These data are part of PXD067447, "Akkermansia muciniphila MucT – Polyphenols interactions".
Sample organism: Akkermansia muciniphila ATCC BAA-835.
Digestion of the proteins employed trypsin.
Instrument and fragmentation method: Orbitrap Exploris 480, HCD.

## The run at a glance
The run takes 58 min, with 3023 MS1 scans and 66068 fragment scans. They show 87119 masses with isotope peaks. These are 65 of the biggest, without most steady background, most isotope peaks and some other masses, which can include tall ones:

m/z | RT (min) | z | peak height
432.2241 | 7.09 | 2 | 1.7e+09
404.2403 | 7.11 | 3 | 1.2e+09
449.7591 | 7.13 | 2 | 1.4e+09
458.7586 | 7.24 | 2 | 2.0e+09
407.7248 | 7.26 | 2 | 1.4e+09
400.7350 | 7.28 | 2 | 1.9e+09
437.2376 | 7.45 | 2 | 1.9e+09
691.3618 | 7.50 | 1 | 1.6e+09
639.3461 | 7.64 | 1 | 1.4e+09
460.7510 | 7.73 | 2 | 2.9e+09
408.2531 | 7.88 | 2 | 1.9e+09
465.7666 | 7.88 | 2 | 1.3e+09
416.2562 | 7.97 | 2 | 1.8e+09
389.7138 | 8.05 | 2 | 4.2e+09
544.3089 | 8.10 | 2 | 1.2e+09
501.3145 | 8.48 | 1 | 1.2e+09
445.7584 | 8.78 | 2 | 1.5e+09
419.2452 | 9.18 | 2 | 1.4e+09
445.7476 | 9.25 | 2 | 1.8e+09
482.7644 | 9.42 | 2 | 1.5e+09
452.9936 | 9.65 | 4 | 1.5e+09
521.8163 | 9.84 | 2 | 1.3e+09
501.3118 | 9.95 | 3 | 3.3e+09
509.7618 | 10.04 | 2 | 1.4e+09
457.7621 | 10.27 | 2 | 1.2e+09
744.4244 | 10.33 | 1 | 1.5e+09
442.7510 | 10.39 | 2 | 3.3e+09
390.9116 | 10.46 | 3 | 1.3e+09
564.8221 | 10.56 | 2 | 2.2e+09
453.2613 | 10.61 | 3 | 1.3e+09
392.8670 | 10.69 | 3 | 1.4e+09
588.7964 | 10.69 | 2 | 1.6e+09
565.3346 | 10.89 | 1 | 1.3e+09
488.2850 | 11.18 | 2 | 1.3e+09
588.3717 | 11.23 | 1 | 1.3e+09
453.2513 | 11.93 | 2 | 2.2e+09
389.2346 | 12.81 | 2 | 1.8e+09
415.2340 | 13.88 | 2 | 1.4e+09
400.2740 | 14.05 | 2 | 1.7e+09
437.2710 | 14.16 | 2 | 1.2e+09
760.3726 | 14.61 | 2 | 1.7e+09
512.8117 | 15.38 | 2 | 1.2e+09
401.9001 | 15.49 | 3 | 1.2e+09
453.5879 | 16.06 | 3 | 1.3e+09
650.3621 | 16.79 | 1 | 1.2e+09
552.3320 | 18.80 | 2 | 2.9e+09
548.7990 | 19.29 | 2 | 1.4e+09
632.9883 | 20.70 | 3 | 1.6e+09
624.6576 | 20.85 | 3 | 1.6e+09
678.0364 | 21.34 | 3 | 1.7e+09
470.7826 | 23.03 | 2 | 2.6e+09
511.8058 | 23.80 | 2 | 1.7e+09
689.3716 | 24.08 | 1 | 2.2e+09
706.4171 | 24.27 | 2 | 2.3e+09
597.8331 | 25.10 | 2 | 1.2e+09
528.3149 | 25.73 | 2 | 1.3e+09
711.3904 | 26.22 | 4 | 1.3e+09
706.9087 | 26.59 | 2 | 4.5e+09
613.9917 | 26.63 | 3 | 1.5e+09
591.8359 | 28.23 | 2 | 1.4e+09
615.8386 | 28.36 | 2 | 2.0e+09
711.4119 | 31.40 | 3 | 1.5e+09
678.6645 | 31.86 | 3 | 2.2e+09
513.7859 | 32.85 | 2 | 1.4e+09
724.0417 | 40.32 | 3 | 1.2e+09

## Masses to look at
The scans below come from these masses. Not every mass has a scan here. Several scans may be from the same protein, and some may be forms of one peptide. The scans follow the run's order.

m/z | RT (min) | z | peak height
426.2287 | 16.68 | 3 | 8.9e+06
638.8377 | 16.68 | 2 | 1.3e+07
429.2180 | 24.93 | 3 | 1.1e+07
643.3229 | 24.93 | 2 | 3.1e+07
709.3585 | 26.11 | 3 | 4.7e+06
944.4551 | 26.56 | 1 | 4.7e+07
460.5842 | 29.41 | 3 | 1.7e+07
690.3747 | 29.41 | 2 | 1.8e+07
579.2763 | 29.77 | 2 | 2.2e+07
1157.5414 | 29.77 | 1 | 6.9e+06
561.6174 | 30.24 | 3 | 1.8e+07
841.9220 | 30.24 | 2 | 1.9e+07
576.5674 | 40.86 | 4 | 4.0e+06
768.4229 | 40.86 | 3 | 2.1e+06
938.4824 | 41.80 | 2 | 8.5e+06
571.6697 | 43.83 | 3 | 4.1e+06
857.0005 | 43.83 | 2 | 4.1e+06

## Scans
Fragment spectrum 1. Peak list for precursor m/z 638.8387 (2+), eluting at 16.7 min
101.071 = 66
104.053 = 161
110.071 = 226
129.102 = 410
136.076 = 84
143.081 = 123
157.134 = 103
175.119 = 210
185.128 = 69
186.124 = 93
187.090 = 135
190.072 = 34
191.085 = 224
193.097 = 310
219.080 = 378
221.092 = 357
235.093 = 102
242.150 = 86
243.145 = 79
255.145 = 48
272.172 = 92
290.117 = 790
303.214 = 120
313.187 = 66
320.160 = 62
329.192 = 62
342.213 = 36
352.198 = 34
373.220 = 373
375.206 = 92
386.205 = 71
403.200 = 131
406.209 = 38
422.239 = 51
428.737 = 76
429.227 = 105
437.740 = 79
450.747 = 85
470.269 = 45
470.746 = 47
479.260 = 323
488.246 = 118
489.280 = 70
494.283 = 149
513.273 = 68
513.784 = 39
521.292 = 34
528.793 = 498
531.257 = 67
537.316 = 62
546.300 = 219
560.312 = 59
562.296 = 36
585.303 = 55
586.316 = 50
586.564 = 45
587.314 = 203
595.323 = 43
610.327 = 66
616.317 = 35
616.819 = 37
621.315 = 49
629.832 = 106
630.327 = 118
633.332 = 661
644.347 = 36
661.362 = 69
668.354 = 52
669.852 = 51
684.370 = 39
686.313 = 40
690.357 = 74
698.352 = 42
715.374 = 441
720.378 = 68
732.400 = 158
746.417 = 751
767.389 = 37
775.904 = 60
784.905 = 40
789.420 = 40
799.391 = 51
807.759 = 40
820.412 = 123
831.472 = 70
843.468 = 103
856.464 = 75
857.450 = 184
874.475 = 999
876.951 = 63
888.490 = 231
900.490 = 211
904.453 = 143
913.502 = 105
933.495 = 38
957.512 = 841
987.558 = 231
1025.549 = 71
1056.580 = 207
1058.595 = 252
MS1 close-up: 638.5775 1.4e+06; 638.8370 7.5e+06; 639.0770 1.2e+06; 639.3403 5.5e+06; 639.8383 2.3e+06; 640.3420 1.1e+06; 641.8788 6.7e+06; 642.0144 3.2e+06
Identified fragments: 175.119 [y1] | 303.214 [y2] | 489.280 [y4] | 546.300 [y5] | 633.332 [y6] | 746.417 [y7] | 874.475 [y8] | 437.740 [y8^2] | 987.558 [y9] | 494.283 [y9^2] | 1058.595 [y10] | 595.323 [y11^2] | 219.080 [b2] | 290.117 [b3] | 403.200 [b4] | 531.257 [b5] | 644.347 [b6] | 856.464 [y8-18] | 857.450 [y8-17] | 428.737 [y8-18^2] | 429.227 [y8-17^2] | 521.292 [y10-17^2] | 586.316 [y11-18^2] | 191.085 [a2] | 375.206 [a4] | 629.832 [precursor-18^2] | 630.327 [precursor-17^2] | 157.134 [int AI-28] | 185.128 [int AI] | 242.150 [int IQ] | 313.187 [int AIQ] | 386.205 [int QLSG] | 101.071 [immonium Q] | 104.053 [immonium M]
Ranking:
  SMAIQLSGGEKR (firm, 99%)

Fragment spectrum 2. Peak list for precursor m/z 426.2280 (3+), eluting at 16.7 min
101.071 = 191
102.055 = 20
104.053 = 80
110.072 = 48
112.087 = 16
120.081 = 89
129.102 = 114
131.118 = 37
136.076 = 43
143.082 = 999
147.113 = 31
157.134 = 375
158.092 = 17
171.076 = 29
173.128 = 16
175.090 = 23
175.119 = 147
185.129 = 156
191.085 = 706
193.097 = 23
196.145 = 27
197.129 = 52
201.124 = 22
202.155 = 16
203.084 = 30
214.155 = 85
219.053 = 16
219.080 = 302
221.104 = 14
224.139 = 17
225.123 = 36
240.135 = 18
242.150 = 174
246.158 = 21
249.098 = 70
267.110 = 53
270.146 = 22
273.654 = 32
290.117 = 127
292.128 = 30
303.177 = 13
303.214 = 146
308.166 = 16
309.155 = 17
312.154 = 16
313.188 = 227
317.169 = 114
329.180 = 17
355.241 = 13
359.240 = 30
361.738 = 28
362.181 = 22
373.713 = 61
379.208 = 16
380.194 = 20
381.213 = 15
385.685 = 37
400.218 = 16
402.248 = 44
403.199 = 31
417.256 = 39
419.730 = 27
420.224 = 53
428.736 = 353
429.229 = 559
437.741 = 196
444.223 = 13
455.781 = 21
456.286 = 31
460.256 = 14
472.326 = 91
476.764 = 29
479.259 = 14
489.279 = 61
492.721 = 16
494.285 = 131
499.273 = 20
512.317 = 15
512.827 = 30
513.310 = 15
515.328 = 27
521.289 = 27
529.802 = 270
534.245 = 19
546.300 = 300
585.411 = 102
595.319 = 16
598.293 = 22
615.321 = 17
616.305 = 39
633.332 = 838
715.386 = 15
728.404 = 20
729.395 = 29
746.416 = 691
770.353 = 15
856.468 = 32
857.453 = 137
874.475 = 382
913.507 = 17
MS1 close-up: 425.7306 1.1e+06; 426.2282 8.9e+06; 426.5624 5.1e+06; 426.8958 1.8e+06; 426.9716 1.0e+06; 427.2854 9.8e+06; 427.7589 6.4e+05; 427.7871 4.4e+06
The same neutral mass as scan 1, at another charge and at about the same time. Recurring here: that scan's y4, y5, y6, y7, y8, y8^2, y9^2 and y11^2.
Identified fragments: 175.119 [y1] | 303.214 [y2] | 489.279 [y4] | 546.300 [y5] | 273.654 [y5^2] | 633.332 [y6] | 317.169 [y6^2] | 746.416 [y7] | 373.713 [y7^2] | 874.475 [y8] | 437.741 [y8^2] | 494.285 [y9^2] | 529.802 [y10^2] | 595.319 [y11^2] | 219.080 [b2] | 290.117 [b3] | 403.199 [b4] | 158.092 [y1-17] | 615.321 [y6-18] | 616.305 [y6-17] | 308.166 [y6-18^2] | 728.404 [y7-18] | 729.395 [y7-17] | 856.468 [y8-18] | 857.453 [y8-17] | 428.736 [y8-18^2] | 429.229 [y8-17^2] | 521.289 [y10-17^2] | 191.085 [a2] | 420.224 [precursor-18^3] | 157.134 [int AI-28] | 173.128 [int LS-28] | 175.090 [int MA-28] | 185.129 [int AI] | 201.124 [int LS] | 203.084 [int MA] | 214.155 [int IQ-28] | 242.150 [int IQ] | 313.188 [int AIQ] | 329.180 [int QLS] | 101.071 [immonium Q] | 102.055 [immonium E] | 104.053 [immonium M] | 112.087 [immonium R-17]
Ranking:
  SMAIQLSGGEKR (firm, 99%)

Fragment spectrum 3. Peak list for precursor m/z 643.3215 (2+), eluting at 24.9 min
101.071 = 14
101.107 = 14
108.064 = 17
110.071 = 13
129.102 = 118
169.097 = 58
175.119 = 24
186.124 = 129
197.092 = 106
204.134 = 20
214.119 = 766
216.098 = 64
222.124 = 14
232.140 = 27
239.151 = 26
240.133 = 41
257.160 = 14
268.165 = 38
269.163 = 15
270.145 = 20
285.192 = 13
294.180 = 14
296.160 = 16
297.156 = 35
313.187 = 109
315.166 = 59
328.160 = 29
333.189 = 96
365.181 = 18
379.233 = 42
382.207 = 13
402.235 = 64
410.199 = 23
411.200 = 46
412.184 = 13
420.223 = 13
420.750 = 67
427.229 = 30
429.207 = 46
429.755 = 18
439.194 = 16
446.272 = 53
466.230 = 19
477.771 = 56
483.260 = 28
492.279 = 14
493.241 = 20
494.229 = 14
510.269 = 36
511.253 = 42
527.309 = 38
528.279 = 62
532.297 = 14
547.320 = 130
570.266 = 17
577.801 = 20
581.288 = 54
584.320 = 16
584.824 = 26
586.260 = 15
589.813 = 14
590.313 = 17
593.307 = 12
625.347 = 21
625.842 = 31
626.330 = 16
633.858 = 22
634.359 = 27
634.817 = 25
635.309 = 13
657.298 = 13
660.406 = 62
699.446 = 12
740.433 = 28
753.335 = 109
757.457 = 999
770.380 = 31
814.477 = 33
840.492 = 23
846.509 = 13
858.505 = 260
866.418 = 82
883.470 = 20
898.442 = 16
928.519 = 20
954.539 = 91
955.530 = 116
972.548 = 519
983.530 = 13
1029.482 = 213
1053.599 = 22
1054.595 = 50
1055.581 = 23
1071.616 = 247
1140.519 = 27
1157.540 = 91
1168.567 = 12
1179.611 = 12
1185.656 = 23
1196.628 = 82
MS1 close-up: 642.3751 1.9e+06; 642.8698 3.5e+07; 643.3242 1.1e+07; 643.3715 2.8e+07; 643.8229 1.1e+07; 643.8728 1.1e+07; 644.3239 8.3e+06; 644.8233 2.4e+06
Identified fragments: 581.288 [y4] | 753.335 [y6] | 866.418 [y7] | 1029.482 [y8] | 1157.540 [y9] | 257.160 [b2] | 420.223 [b3] | 1140.519 [y9-17] | 570.266 [y9-18^2] | 239.151 [b2-18] | 240.133 [b2-17] | 101.107 [a1] | 101.071 [immonium Q]
Ranking:
  KQYLGDQFRM (good, 90%)
Another precursor seems to contribute: VNVNTPITITGR [z=2] - 175.119 [y1] | 214.119 [b2] | 232.140 [y2] | 313.187 [b3] | 333.189 [y3] | 427.229 [b4] | 446.272 [y4] | 528.279 [b5] | 547.320 [y5] | 660.406 [y6] | 757.457 [y7] | 858.505 [y8] | 972.548 [y9] | 1053.599 [b10] | 1071.616 [y10] | 1185.656 [y11]

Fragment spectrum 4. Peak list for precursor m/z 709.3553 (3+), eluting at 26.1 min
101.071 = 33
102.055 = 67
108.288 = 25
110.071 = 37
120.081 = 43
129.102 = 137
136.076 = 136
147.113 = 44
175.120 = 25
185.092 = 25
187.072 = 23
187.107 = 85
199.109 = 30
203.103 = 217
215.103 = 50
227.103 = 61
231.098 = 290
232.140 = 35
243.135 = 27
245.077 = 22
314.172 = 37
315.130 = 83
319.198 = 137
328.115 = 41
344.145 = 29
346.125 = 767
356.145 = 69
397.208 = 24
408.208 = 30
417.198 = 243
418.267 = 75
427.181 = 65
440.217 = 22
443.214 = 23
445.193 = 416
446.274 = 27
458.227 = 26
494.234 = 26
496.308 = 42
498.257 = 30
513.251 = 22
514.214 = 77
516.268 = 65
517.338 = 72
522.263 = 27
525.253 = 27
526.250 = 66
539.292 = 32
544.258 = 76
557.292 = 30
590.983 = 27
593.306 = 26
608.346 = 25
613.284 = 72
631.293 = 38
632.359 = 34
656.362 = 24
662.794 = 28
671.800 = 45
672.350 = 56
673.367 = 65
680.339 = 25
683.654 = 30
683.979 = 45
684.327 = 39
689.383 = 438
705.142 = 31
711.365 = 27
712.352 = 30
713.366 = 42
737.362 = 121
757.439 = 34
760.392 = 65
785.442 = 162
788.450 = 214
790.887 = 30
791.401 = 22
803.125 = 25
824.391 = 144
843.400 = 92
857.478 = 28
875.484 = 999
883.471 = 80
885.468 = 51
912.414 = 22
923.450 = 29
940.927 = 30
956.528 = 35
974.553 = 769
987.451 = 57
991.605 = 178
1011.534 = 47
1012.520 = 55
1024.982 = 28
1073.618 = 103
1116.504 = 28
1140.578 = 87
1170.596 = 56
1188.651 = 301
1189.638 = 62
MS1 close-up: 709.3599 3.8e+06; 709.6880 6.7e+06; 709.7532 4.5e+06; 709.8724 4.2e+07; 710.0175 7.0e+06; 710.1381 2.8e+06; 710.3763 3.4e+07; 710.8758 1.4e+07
Identified fragments: 147.113 [y1] | 713.366 [y5] | 883.471 [y7] | 1012.520 [y8] | 843.400 [b8] | 522.263 [b10^2] | 129.102 [y1-18] | 513.251 [b10-18^2] | 102.055 [immonium E] | 110.071 [immonium H] | 120.081 [immonium F] | 136.076 [immonium Y]
Ranking:
  SSFHSSPLLSAEGIC(+71.04)KTYK (speculative, 30%)

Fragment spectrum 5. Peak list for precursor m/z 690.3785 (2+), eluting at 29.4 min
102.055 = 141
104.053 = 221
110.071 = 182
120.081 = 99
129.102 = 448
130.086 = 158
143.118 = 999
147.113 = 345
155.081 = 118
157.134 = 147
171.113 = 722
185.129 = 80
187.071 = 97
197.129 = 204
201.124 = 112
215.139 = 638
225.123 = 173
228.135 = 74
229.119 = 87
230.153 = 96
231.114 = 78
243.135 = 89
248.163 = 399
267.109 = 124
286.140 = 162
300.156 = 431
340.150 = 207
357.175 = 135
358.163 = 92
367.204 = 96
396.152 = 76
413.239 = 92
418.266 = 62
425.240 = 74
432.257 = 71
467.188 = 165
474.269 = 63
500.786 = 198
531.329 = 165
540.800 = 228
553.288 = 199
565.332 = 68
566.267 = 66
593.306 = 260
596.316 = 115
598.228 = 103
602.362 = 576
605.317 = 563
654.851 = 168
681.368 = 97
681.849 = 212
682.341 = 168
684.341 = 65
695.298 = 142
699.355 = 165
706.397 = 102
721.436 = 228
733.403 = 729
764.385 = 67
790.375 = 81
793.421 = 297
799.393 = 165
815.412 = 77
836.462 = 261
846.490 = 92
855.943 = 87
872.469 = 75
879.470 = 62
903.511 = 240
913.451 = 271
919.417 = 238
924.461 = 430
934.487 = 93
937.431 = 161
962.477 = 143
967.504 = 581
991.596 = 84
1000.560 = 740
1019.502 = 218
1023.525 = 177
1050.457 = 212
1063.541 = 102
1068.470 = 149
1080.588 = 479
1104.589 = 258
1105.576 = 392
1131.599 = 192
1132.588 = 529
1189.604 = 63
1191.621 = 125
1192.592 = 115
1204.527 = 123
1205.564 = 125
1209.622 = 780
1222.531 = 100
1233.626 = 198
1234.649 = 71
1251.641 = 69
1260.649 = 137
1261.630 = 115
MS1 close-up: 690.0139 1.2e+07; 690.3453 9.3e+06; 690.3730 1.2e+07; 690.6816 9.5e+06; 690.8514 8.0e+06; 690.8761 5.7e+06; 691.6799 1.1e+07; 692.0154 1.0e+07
Identified fragments: 147.113 [y1] | 248.163 [y2] | 418.266 [y4] | 565.332 [y5] | 721.436 [y6] | 836.462 [y7] | 967.504 [y8] | 1080.588 [y9] | 540.800 [y9^2] | 1209.622 [y10] | 605.317 [y10^2] | 654.851 [y11^2] | 171.113 [b2] | 300.156 [b3] | 413.239 [b4] | 815.412 [b7] | 962.477 [b8] | 1019.502 [b9] | 1132.588 [b10] | 1233.626 [b11] | 129.102 [y1-18] | 130.086 [y1-17] | 230.153 [y2-18] | 1191.621 [y10-18] | 1192.592 [y10-17] | 596.316 [y10-18^2] | 143.118 [a2] | 934.487 [a8] | 1104.589 [a10] | 681.368 [precursor-18^2] | 681.849 [precursor-17^2] | 197.129 [int IT-18] | 201.124 [int VE-28] | 215.139 [int IT] | 229.119 [int VE] | 102.055 [immonium E] | 104.053 [immonium M] | 120.081 [immonium F]
Ranking:
  AVELMDRFGITK (good, 90%)
Another precursor seems to contribute: ELDIAEHEMPGLMAVREK [z=3] - 243.135 [b2] | 358.163 [b3] | 432.257 [y3] | 531.329 [y4] | 602.362 [y5] | 733.403 [y6] | 846.490 [y7] | 903.511 [y8] | 937.431 [b8] | 1000.560 [y9] | 1068.470 [b9] | 1131.599 [y10] | 1260.649 [y11]

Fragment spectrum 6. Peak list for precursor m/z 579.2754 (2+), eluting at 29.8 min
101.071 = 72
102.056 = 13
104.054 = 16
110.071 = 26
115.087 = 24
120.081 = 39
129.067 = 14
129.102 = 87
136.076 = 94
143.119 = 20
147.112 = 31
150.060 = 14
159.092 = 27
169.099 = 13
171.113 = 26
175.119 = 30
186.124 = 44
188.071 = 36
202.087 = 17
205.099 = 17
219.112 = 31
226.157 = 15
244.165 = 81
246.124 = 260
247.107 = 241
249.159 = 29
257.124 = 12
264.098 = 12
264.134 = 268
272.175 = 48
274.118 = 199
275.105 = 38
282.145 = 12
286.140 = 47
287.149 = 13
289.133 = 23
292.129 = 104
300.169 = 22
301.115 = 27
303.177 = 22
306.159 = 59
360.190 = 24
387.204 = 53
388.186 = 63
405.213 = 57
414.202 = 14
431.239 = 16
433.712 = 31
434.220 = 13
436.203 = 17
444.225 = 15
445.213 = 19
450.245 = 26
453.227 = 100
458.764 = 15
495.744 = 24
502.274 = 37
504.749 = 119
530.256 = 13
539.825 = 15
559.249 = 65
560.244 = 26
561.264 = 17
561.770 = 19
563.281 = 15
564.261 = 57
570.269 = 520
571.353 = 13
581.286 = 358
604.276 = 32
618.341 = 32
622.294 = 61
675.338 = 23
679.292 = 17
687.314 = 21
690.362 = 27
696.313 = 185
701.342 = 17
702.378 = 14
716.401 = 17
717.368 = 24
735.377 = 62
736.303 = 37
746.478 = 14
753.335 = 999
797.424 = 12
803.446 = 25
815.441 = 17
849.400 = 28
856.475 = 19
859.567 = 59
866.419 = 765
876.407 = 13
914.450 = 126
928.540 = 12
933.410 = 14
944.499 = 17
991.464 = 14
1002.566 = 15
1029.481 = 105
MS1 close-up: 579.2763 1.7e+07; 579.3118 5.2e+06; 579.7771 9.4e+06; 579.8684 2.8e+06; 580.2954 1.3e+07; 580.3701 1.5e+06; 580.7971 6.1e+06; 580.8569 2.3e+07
Against scan 3, this peptide measures about 128.09 Da lighter. Shared peaks include that scan's y4, y6, y7 and y8. Shifted by that mass: scan 3's b3 to 292.129 (b2 here).
Identified fragments: 150.060 [y1] | 306.159 [y2] | 453.227 [y3] | 581.286 [y4] | 696.313 [y5] | 753.335 [y6] | 866.419 [y7] | 433.712 [y7^2] | 1029.481 [y8] | 292.129 [b2] | 405.213 [b3] | 504.749 [b8^2] | 289.133 [y2-17] | 436.203 [y3-17] | 564.261 [y4-17] | 679.292 [y5-17] | 736.303 [y6-17] | 274.118 [b2-18] | 275.105 [b2-17] | 387.204 [b3-18] | 388.186 [b3-17] | 444.225 [b4-18] | 559.249 [b5-18] | 687.314 [b6-18] | 991.464 [b8-17] | 495.744 [b8-18^2] | 101.071 [a1] | 264.134 [a2] | 570.269 [precursor-18^2] | 143.119 [int LG-28] | 171.113 [int LG] | 286.140 [int LGD] | 301.115 [int GDQ] | 104.054 [immonium M] | 120.081 [immonium F] | 136.076 [immonium Y]
Ranking:
  QYLGDQFRM (firm, 99%)

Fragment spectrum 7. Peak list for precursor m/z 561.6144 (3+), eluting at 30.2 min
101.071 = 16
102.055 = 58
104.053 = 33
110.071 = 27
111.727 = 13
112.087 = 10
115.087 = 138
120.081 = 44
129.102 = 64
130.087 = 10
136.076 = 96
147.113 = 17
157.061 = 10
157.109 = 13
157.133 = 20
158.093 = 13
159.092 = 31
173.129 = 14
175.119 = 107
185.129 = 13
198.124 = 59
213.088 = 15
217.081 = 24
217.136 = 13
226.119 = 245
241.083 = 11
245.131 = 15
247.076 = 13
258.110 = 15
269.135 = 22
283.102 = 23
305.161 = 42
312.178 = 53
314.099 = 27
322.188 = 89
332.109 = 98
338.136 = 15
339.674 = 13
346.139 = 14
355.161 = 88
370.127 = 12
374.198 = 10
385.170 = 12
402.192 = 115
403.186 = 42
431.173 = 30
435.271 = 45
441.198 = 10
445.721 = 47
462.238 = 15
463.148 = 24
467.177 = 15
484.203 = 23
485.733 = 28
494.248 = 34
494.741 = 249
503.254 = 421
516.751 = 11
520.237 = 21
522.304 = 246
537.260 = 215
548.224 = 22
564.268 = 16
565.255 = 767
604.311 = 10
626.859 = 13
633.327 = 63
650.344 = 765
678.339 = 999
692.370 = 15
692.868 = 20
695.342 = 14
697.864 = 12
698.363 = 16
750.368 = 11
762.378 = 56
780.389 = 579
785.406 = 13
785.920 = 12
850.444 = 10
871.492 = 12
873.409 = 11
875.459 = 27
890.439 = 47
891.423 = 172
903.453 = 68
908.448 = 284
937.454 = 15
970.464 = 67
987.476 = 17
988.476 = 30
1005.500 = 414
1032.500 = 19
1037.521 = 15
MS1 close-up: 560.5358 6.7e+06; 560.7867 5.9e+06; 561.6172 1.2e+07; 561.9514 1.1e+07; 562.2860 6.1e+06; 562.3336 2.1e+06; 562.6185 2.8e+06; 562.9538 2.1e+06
Identified fragments: 175.119 [y1] | 322.188 [y2] | 435.271 [y3] | 522.304 [y4] | 780.389 [y6] | 908.448 [y7] | 1005.500 [y8] | 503.254 [y8^2] | 402.192 [b4] | 565.255 [b5] | 678.339 [b6] | 339.674 [b6^2] | 903.453 [b8] | 1032.500 [b9] | 516.751 [b9^2] | 157.109 [y1-18] | 158.093 [y1-17] | 305.161 [y2-17] | 762.378 [y6-18] | 890.439 [y7-18] | 891.423 [y7-17] | 445.721 [y7-18^2] | 988.476 [y8-17] | 494.248 [y8-18^2] | 494.741 [y8-17^2] | 548.224 [b5-17] | 374.198 [a4] | 537.260 [a5] | 650.344 [a6] | 875.459 [a8] | 198.124 [int PQ-28] | 217.081 [int ES] | 226.119 [int PQ] | 258.110 [int QE] | 355.161 [int PQE] | 484.203 [int PQEE] | 101.071 [immonium Q] | 102.055 [immonium E] | 104.053 [immonium M] | 112.087 [immonium R-17] | 120.081 [immonium F] | 136.076 [immonium Y]
Ranking:
  RGMGYLPQEESIFR (firm, 99%)

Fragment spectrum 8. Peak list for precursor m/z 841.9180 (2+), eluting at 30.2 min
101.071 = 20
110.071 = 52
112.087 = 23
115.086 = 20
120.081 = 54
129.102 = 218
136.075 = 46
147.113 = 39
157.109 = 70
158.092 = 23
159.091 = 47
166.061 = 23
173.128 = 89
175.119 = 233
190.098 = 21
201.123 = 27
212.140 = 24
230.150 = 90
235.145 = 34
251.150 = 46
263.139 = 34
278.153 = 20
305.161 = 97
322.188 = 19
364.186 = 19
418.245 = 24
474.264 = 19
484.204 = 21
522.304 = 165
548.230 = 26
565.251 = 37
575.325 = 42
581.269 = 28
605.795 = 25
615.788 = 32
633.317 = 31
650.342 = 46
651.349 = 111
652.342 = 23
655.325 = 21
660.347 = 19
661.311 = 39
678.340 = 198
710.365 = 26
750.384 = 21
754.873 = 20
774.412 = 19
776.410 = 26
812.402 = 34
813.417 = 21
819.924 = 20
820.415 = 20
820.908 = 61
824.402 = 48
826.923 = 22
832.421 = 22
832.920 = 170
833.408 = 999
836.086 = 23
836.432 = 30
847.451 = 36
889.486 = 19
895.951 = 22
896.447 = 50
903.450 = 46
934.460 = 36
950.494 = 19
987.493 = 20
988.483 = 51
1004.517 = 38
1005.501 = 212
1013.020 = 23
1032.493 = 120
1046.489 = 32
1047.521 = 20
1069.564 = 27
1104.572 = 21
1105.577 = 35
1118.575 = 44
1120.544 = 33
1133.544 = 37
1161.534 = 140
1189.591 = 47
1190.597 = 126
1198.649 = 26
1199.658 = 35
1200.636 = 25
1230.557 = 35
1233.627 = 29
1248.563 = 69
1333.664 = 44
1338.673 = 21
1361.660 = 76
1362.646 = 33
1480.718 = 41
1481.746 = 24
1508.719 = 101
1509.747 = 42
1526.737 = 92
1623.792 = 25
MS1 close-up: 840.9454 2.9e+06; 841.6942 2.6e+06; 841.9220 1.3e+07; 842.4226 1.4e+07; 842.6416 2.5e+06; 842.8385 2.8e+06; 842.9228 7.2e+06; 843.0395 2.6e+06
The same neutral mass as scan 7, at another charge and at about the same time. The peaks in common include that scan's b5, b6, b8, b9, y1, y2, y4 and y8.
Identified fragments: 175.119 [y1] | 322.188 [y2] | 522.304 [y4] | 651.349 [y5] | 1005.501 [y8] | 1118.575 [y9] | 1338.673 [y11] | 1526.737 [y13] | 565.251 [b5] | 678.340 [b6] | 903.450 [b8] | 1032.493 [b9] | 1161.534 [b10] | 581.269 [b10^2] | 1248.563 [b11] | 1361.660 [b12] | 1508.719 [b13] | 754.873 [b13^2] | 157.109 [y1-18] | 158.092 [y1-17] | 305.161 [y2-17] | 418.245 [y3-17] | 987.493 [y8-18] | 988.483 [y8-17] | 548.230 [b5-17] | 661.311 [b6-17] | 1230.557 [b11-18] | 615.788 [b11-18^2] | 650.342 [a6] | 1133.544 [a10] | 1333.664 [a12] | 1480.718 [a13] | 832.920 [precursor-18^2] | 833.408 [precursor-17^2] | 173.128 [int SI-28] | 201.123 [int SI] | 484.204 [int PQEE] | 101.071 [immonium Q] | 112.087 [immonium R-17] | 120.081 [immonium F] | 136.075 [immonium Y]
Ranking:
  RGMGYLPQEESIFR (firm, 99%)

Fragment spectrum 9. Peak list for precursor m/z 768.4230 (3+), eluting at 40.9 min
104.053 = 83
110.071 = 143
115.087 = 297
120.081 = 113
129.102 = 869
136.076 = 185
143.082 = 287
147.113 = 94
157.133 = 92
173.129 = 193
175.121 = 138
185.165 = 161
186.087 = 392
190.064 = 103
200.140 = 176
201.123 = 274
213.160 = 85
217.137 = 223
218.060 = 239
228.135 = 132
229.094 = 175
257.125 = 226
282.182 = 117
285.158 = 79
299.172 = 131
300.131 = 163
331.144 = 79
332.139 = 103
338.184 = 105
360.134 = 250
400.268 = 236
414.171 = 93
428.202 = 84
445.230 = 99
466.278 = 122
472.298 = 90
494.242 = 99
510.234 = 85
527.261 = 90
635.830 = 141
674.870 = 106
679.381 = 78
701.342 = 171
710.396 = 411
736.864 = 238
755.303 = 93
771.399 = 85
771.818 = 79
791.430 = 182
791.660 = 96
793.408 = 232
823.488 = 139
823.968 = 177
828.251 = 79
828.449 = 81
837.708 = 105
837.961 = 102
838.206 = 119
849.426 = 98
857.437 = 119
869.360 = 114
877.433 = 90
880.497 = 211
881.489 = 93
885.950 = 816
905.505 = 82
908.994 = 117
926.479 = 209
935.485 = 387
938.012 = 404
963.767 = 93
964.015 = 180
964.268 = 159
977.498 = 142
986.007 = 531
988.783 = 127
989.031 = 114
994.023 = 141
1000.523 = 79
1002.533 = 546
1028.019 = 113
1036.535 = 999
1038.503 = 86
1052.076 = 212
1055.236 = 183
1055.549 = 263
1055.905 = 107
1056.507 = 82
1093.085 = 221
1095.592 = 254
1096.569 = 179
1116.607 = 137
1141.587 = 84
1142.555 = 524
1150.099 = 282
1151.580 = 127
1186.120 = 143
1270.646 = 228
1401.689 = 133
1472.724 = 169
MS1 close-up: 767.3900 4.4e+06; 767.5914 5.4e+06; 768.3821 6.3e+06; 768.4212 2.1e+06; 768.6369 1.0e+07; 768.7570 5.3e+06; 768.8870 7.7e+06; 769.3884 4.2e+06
Identified fragments: 175.121 [y1] | 494.242 [y4] | 674.870 [y11^2] | 710.396 [y12^2] | 823.488 [y14^2] | 880.497 [y15^2] | 938.012 [y16^2] | 1002.533 [y17^2] | 1052.076 [y18^2] | 1095.592 [y19^2] | 201.123 [b2] | 771.399 [b7] | 905.505 [b16^2] | 977.498 [y8-17] | 994.023 [y17-17^2] | 282.182 [b3-18] | 173.129 [a2] | 104.053 [immonium M]
Ranking:
  LSVEDNLLAILQTRKDMTSR (firm, 99%)
Another precursor seems to contribute: AANCLNNANITTVGQLAMKSESEMLKYR [z=4] - 143.082 [b2] | 257.125 [b3] | 338.184 [y2] | 360.134 [b4] | 466.278 [y3] | 926.479 [y7] | 1142.555 [y9] | 1270.646 [y10] | 1401.689 [y11] | 1472.724 [y12]

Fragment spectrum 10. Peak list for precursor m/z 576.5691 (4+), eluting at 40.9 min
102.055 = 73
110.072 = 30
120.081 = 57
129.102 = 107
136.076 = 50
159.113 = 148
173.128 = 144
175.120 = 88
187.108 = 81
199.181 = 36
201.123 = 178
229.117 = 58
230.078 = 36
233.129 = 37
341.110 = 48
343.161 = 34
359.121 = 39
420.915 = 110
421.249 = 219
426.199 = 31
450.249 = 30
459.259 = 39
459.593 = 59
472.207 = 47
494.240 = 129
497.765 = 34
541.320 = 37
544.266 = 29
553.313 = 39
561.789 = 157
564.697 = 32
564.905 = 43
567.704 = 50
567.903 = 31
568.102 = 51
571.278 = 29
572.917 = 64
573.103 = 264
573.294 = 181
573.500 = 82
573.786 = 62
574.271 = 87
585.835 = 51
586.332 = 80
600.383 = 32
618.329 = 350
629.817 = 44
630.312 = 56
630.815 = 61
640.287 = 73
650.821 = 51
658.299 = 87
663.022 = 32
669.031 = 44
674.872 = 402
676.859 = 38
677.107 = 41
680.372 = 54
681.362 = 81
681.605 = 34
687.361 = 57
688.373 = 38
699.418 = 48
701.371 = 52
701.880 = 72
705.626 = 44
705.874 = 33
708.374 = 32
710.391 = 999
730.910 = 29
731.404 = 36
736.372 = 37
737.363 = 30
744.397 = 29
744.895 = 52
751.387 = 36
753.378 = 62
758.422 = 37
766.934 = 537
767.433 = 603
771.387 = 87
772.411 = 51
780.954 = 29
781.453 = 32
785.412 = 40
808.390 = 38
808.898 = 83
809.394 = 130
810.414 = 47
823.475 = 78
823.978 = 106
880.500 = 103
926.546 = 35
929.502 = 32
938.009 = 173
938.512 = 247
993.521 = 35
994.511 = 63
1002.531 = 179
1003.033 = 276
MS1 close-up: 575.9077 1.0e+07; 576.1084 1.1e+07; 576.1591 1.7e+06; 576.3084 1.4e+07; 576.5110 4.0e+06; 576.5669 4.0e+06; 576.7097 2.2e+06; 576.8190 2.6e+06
Same neutral mass as scan 9, in a different charge state and at about the same time. The peaks in common include that scan's y1, y4, y11^2, y12^2, y14^2, y15^2, y16^2 and y17^2.
Identified fragments: 175.120 [y1] | 494.240 [y4] | 737.363 [y6] | 994.511 [y8] | 497.765 [y8^2] | 561.789 [y9^2] | 618.329 [y10^2] | 674.872 [y11^2] | 450.249 [y11^3] | 710.391 [y12^2] | 766.934 [y13^2] | 823.475 [y14^2] | 880.500 [y15^2] | 938.009 [y16^2] | 1002.531 [y17^2] | 201.123 [b2] | 544.266 [b5] | 658.299 [b6] | 771.387 [b7] | 681.362 [b18^3] | 701.880 [y12-17^2] | 758.422 [y13-17^2] | 929.502 [y16-17^2] | 993.521 [y17-18^2] | 640.287 [b6-18] | 753.378 [b7-18] | 173.128 [a2] | 630.312 [a6] | 159.113 [int SV-28] | 187.108 [int SV] | 229.117 [int VE] | 230.078 [int DN] | 341.110 [int EDN-18] | 343.161 [int DNL] | 359.121 [int EDN] | 472.207 [int EDNL] | 102.055 [immonium E] | 767.433 [y13^2 iso1] | 823.978 [y14^2 iso1] | 938.512 [y16^2 iso1] | 1003.033 [y17^2 iso1]
Ranking:
  LSVEDNLLAILQTRKDMTSR (firm, 99%)

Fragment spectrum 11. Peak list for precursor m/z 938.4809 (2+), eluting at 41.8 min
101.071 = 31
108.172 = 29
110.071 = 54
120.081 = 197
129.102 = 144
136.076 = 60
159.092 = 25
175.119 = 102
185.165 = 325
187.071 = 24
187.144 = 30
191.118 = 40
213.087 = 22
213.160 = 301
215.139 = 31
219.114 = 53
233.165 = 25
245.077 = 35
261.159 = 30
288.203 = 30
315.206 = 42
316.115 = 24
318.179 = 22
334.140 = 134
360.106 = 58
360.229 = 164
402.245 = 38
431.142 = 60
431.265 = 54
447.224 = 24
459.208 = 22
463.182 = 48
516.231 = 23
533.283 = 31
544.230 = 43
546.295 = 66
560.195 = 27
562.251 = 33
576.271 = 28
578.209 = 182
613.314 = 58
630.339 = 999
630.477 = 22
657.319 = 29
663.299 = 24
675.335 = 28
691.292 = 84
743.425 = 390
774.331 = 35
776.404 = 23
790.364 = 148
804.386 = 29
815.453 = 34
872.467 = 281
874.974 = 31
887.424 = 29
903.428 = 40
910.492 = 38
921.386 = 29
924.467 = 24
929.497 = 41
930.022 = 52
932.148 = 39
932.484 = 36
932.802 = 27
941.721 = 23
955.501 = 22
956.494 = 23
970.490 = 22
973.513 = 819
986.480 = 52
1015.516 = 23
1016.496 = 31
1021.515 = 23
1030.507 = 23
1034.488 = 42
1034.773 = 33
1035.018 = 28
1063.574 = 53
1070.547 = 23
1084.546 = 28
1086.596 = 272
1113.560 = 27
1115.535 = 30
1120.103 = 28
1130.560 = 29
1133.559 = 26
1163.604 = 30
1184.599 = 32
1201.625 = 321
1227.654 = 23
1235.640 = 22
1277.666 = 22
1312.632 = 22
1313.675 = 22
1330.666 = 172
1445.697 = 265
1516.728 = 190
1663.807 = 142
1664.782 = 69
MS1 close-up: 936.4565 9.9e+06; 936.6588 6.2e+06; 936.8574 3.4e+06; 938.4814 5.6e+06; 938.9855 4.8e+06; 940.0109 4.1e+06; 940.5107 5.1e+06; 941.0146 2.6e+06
Identified fragments: 175.119 [y1] | 288.203 [y2] | 402.245 [y3] | 533.283 [y4] | 630.339 [y5] | 743.425 [y6] | 872.467 [y7] | 973.513 [y8] | 1086.596 [y9] | 1201.625 [y10] | 1330.666 [y11] | 1445.697 [y12] | 1516.728 [y13] | 1663.807 [y14] | 213.160 [b2] | 360.229 [b3] | 431.265 [b4] | 546.295 [b5] | 675.335 [b6] | 790.364 [b7] | 613.314 [y5-17] | 955.501 [y8-18] | 956.494 [y8-17] | 1184.599 [y10-17] | 657.319 [b6-18] | 986.480 [b9-18] | 1115.535 [b10-18] | 185.165 [a2] | 187.071 [int AD] | 187.144 [int IT-28] | 191.118 [int FA-28] | 215.139 [int IT] | 219.114 [int FA] | 233.165 [int IF-28] | 245.077 [int DE] | 261.159 [int IF] | 316.115 [int ADE] | 334.140 [int FAD] | 360.106 [int DED] | 431.142 [int ADED] | 447.224 [int IFAD] | 459.208 [int EDIT] | 463.182 [int FADE] | 120.081 [immonium F]
Ranking:
  VIFADEDITELPMNLR (firm, 99%)

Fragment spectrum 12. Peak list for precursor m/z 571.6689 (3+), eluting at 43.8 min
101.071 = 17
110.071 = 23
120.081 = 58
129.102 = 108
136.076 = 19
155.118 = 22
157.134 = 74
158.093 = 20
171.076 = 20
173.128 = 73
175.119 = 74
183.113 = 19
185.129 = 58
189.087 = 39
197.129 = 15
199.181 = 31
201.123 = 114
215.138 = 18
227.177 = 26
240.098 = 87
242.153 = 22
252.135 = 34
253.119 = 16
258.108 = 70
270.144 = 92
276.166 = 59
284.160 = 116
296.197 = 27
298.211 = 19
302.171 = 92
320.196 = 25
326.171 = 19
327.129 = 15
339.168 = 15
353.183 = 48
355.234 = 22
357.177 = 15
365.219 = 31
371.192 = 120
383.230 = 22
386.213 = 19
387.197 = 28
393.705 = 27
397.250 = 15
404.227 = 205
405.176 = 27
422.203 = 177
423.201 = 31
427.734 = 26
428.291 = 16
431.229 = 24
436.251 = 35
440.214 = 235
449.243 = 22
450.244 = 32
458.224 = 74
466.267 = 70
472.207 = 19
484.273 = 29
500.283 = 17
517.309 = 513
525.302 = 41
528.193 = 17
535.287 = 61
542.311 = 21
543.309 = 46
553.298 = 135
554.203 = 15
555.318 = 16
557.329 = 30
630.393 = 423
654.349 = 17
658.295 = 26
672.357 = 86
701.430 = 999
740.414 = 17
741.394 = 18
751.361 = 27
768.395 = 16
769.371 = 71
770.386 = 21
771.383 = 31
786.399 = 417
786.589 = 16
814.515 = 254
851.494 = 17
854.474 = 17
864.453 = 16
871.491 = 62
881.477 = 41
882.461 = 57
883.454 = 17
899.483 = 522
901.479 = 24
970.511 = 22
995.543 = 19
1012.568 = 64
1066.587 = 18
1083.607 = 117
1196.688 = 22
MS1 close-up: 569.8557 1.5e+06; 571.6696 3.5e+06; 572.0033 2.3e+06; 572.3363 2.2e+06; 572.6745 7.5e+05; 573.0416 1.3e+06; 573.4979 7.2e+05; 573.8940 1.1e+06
Identified fragments: 175.119 [y1] | 276.166 [y2] | 404.227 [y3] | 517.309 [y4] | 630.393 [y5] | 701.430 [y6] | 814.515 [y7] | 428.291 [b4] | 557.329 [b5] | 672.357 [b6] | 786.399 [b7] | 393.705 [b7^2] | 899.483 [b8] | 450.244 [b8^2] | 1012.568 [b9] | 1083.607 [b10] | 542.311 [b10^2] | 1196.688 [b11] | 158.093 [y1-17] | 386.213 [y3-18] | 387.197 [y3-17] | 500.283 [y4-17] | 654.349 [b6-18] | 768.395 [b7-18] | 769.371 [b7-17] | 881.477 [b8-18] | 882.461 [b8-17] | 995.543 [b9-17] | 1066.587 [b10-17] | 871.491 [a8] | 157.134 [int LA-28] | 173.128 [int LS-28] | 183.113 [int LS-18] | 185.129 [int LA] | 199.181 [int LL-28] | 201.123 [int LS] | 227.177 [int LL] | 298.211 [int LLA] | 355.234 [int ILQ] | 472.207 [int EDNL] | 101.071 [immonium Q]
Ranking:
  KLSVEDNLLAILQTR (firm, 99%)

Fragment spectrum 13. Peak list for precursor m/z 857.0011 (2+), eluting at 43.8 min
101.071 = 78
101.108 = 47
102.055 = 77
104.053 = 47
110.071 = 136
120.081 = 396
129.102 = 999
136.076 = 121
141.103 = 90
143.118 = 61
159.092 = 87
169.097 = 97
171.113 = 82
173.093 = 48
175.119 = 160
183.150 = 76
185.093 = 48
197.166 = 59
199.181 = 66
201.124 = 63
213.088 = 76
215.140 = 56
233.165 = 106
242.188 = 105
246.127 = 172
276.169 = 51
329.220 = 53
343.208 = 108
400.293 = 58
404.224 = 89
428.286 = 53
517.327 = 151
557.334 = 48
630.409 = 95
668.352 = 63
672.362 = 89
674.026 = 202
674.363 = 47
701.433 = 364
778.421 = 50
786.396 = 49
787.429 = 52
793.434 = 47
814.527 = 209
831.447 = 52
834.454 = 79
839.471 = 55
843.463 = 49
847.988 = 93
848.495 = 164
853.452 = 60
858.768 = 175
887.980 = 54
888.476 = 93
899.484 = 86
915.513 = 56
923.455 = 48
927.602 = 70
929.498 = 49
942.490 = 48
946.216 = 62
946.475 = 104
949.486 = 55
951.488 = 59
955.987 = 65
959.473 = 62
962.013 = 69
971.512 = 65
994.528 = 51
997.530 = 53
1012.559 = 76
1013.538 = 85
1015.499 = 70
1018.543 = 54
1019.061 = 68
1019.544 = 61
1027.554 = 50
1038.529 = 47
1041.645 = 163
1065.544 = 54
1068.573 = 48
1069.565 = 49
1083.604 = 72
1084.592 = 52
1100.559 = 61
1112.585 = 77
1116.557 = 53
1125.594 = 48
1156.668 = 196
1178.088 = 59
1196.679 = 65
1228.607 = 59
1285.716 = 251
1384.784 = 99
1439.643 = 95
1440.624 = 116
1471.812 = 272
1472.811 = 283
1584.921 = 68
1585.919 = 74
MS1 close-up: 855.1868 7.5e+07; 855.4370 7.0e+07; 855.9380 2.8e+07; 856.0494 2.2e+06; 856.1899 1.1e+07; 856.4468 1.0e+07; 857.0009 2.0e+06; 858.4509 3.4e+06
Same neutral mass as scan 12, in a different charge state and at about the same time. The peaks in common include scan 12's b9, b10, b11, y1, y2, y3, y6 and y7.
Identified fragments: 175.119 [y1] | 276.169 [y2] | 404.224 [y3] | 701.433 [y6] | 814.527 [y7] | 927.602 [y8] | 1041.645 [y9] | 1156.668 [y10] | 1285.716 [y11] | 1384.784 [y12] | 1471.812 [y13] | 1584.921 [y14] | 242.188 [b2] | 329.220 [b3] | 428.286 [b4] | 557.334 [b5] | 672.362 [b6] | 786.396 [b7] | 899.484 [b8] | 1012.559 [b9] | 1083.604 [b10] | 1196.679 [b11] | 101.108 [a1] | 400.293 [a4] | 847.988 [precursor-18^2] | 848.495 [precursor-17^2] | 101.071 [immonium Q] | 102.055 [immonium E] | 1472.811 [y13 iso1] | 1585.919 [y14 iso1]
Ranking:
  KLSVEDNLLAILQTR (firm, 99%)

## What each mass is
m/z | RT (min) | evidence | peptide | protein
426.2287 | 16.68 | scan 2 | SMAIQLSGGEKR | ABC transporter related (B2UPY1)
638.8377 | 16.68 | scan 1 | SMAIQLSGGEKR | ABC transporter related (B2UPY1)
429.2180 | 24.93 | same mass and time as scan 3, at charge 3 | KQYLGDQFRM | ABC transporter related (B2UPY1)
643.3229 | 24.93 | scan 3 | KQYLGDQFRM | ABC transporter related (B2UPY1)
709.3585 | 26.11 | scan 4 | SSFHSSPLLSAEGIC(+71.04)KTYK (only a guess) | ABC transporter related (B2UPY1), if the peptide is right
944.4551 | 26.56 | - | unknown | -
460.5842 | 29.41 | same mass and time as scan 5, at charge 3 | AVELMDRFGITK | ABC transporter related (B2UPY1)
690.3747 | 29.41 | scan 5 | AVELMDRFGITK | ABC transporter related (B2UPY1)
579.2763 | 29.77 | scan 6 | QYLGDQFRM | ABC transporter related (B2UPY1)
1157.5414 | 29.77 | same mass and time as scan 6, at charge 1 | QYLGDQFRM | ABC transporter related (B2UPY1)
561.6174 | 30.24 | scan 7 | RGMGYLPQEESIFR | ABC transporter related (B2UPY1)
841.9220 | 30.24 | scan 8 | RGMGYLPQEESIFR | ABC transporter related (B2UPY1)
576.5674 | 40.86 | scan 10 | LSVEDNLLAILQTRKDMTSR | ABC transporter related (B2UPY1)
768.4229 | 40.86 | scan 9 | LSVEDNLLAILQTRKDMTSR | ABC transporter related (B2UPY1)
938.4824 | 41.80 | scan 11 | VIFADEDITELPMNLR | ABC transporter related (B2UPY1)
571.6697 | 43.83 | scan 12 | KLSVEDNLLAILQTR | ABC transporter related (B2UPY1)
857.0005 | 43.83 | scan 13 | KLSVEDNLLAILQTR | ABC transporter related (B2UPY1)

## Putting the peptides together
- Scans 1, 2, 3, 5, 6, 7, 8, 9, 10, 11, 12 and 13: 8 peptides of ABC transporter related (Amuc_0679, B2UPY1). These scans cover residues 66-81, 84-118, 124-135, 139-150 and 239-248 of its 248 residues. Scan 4 may belong here too.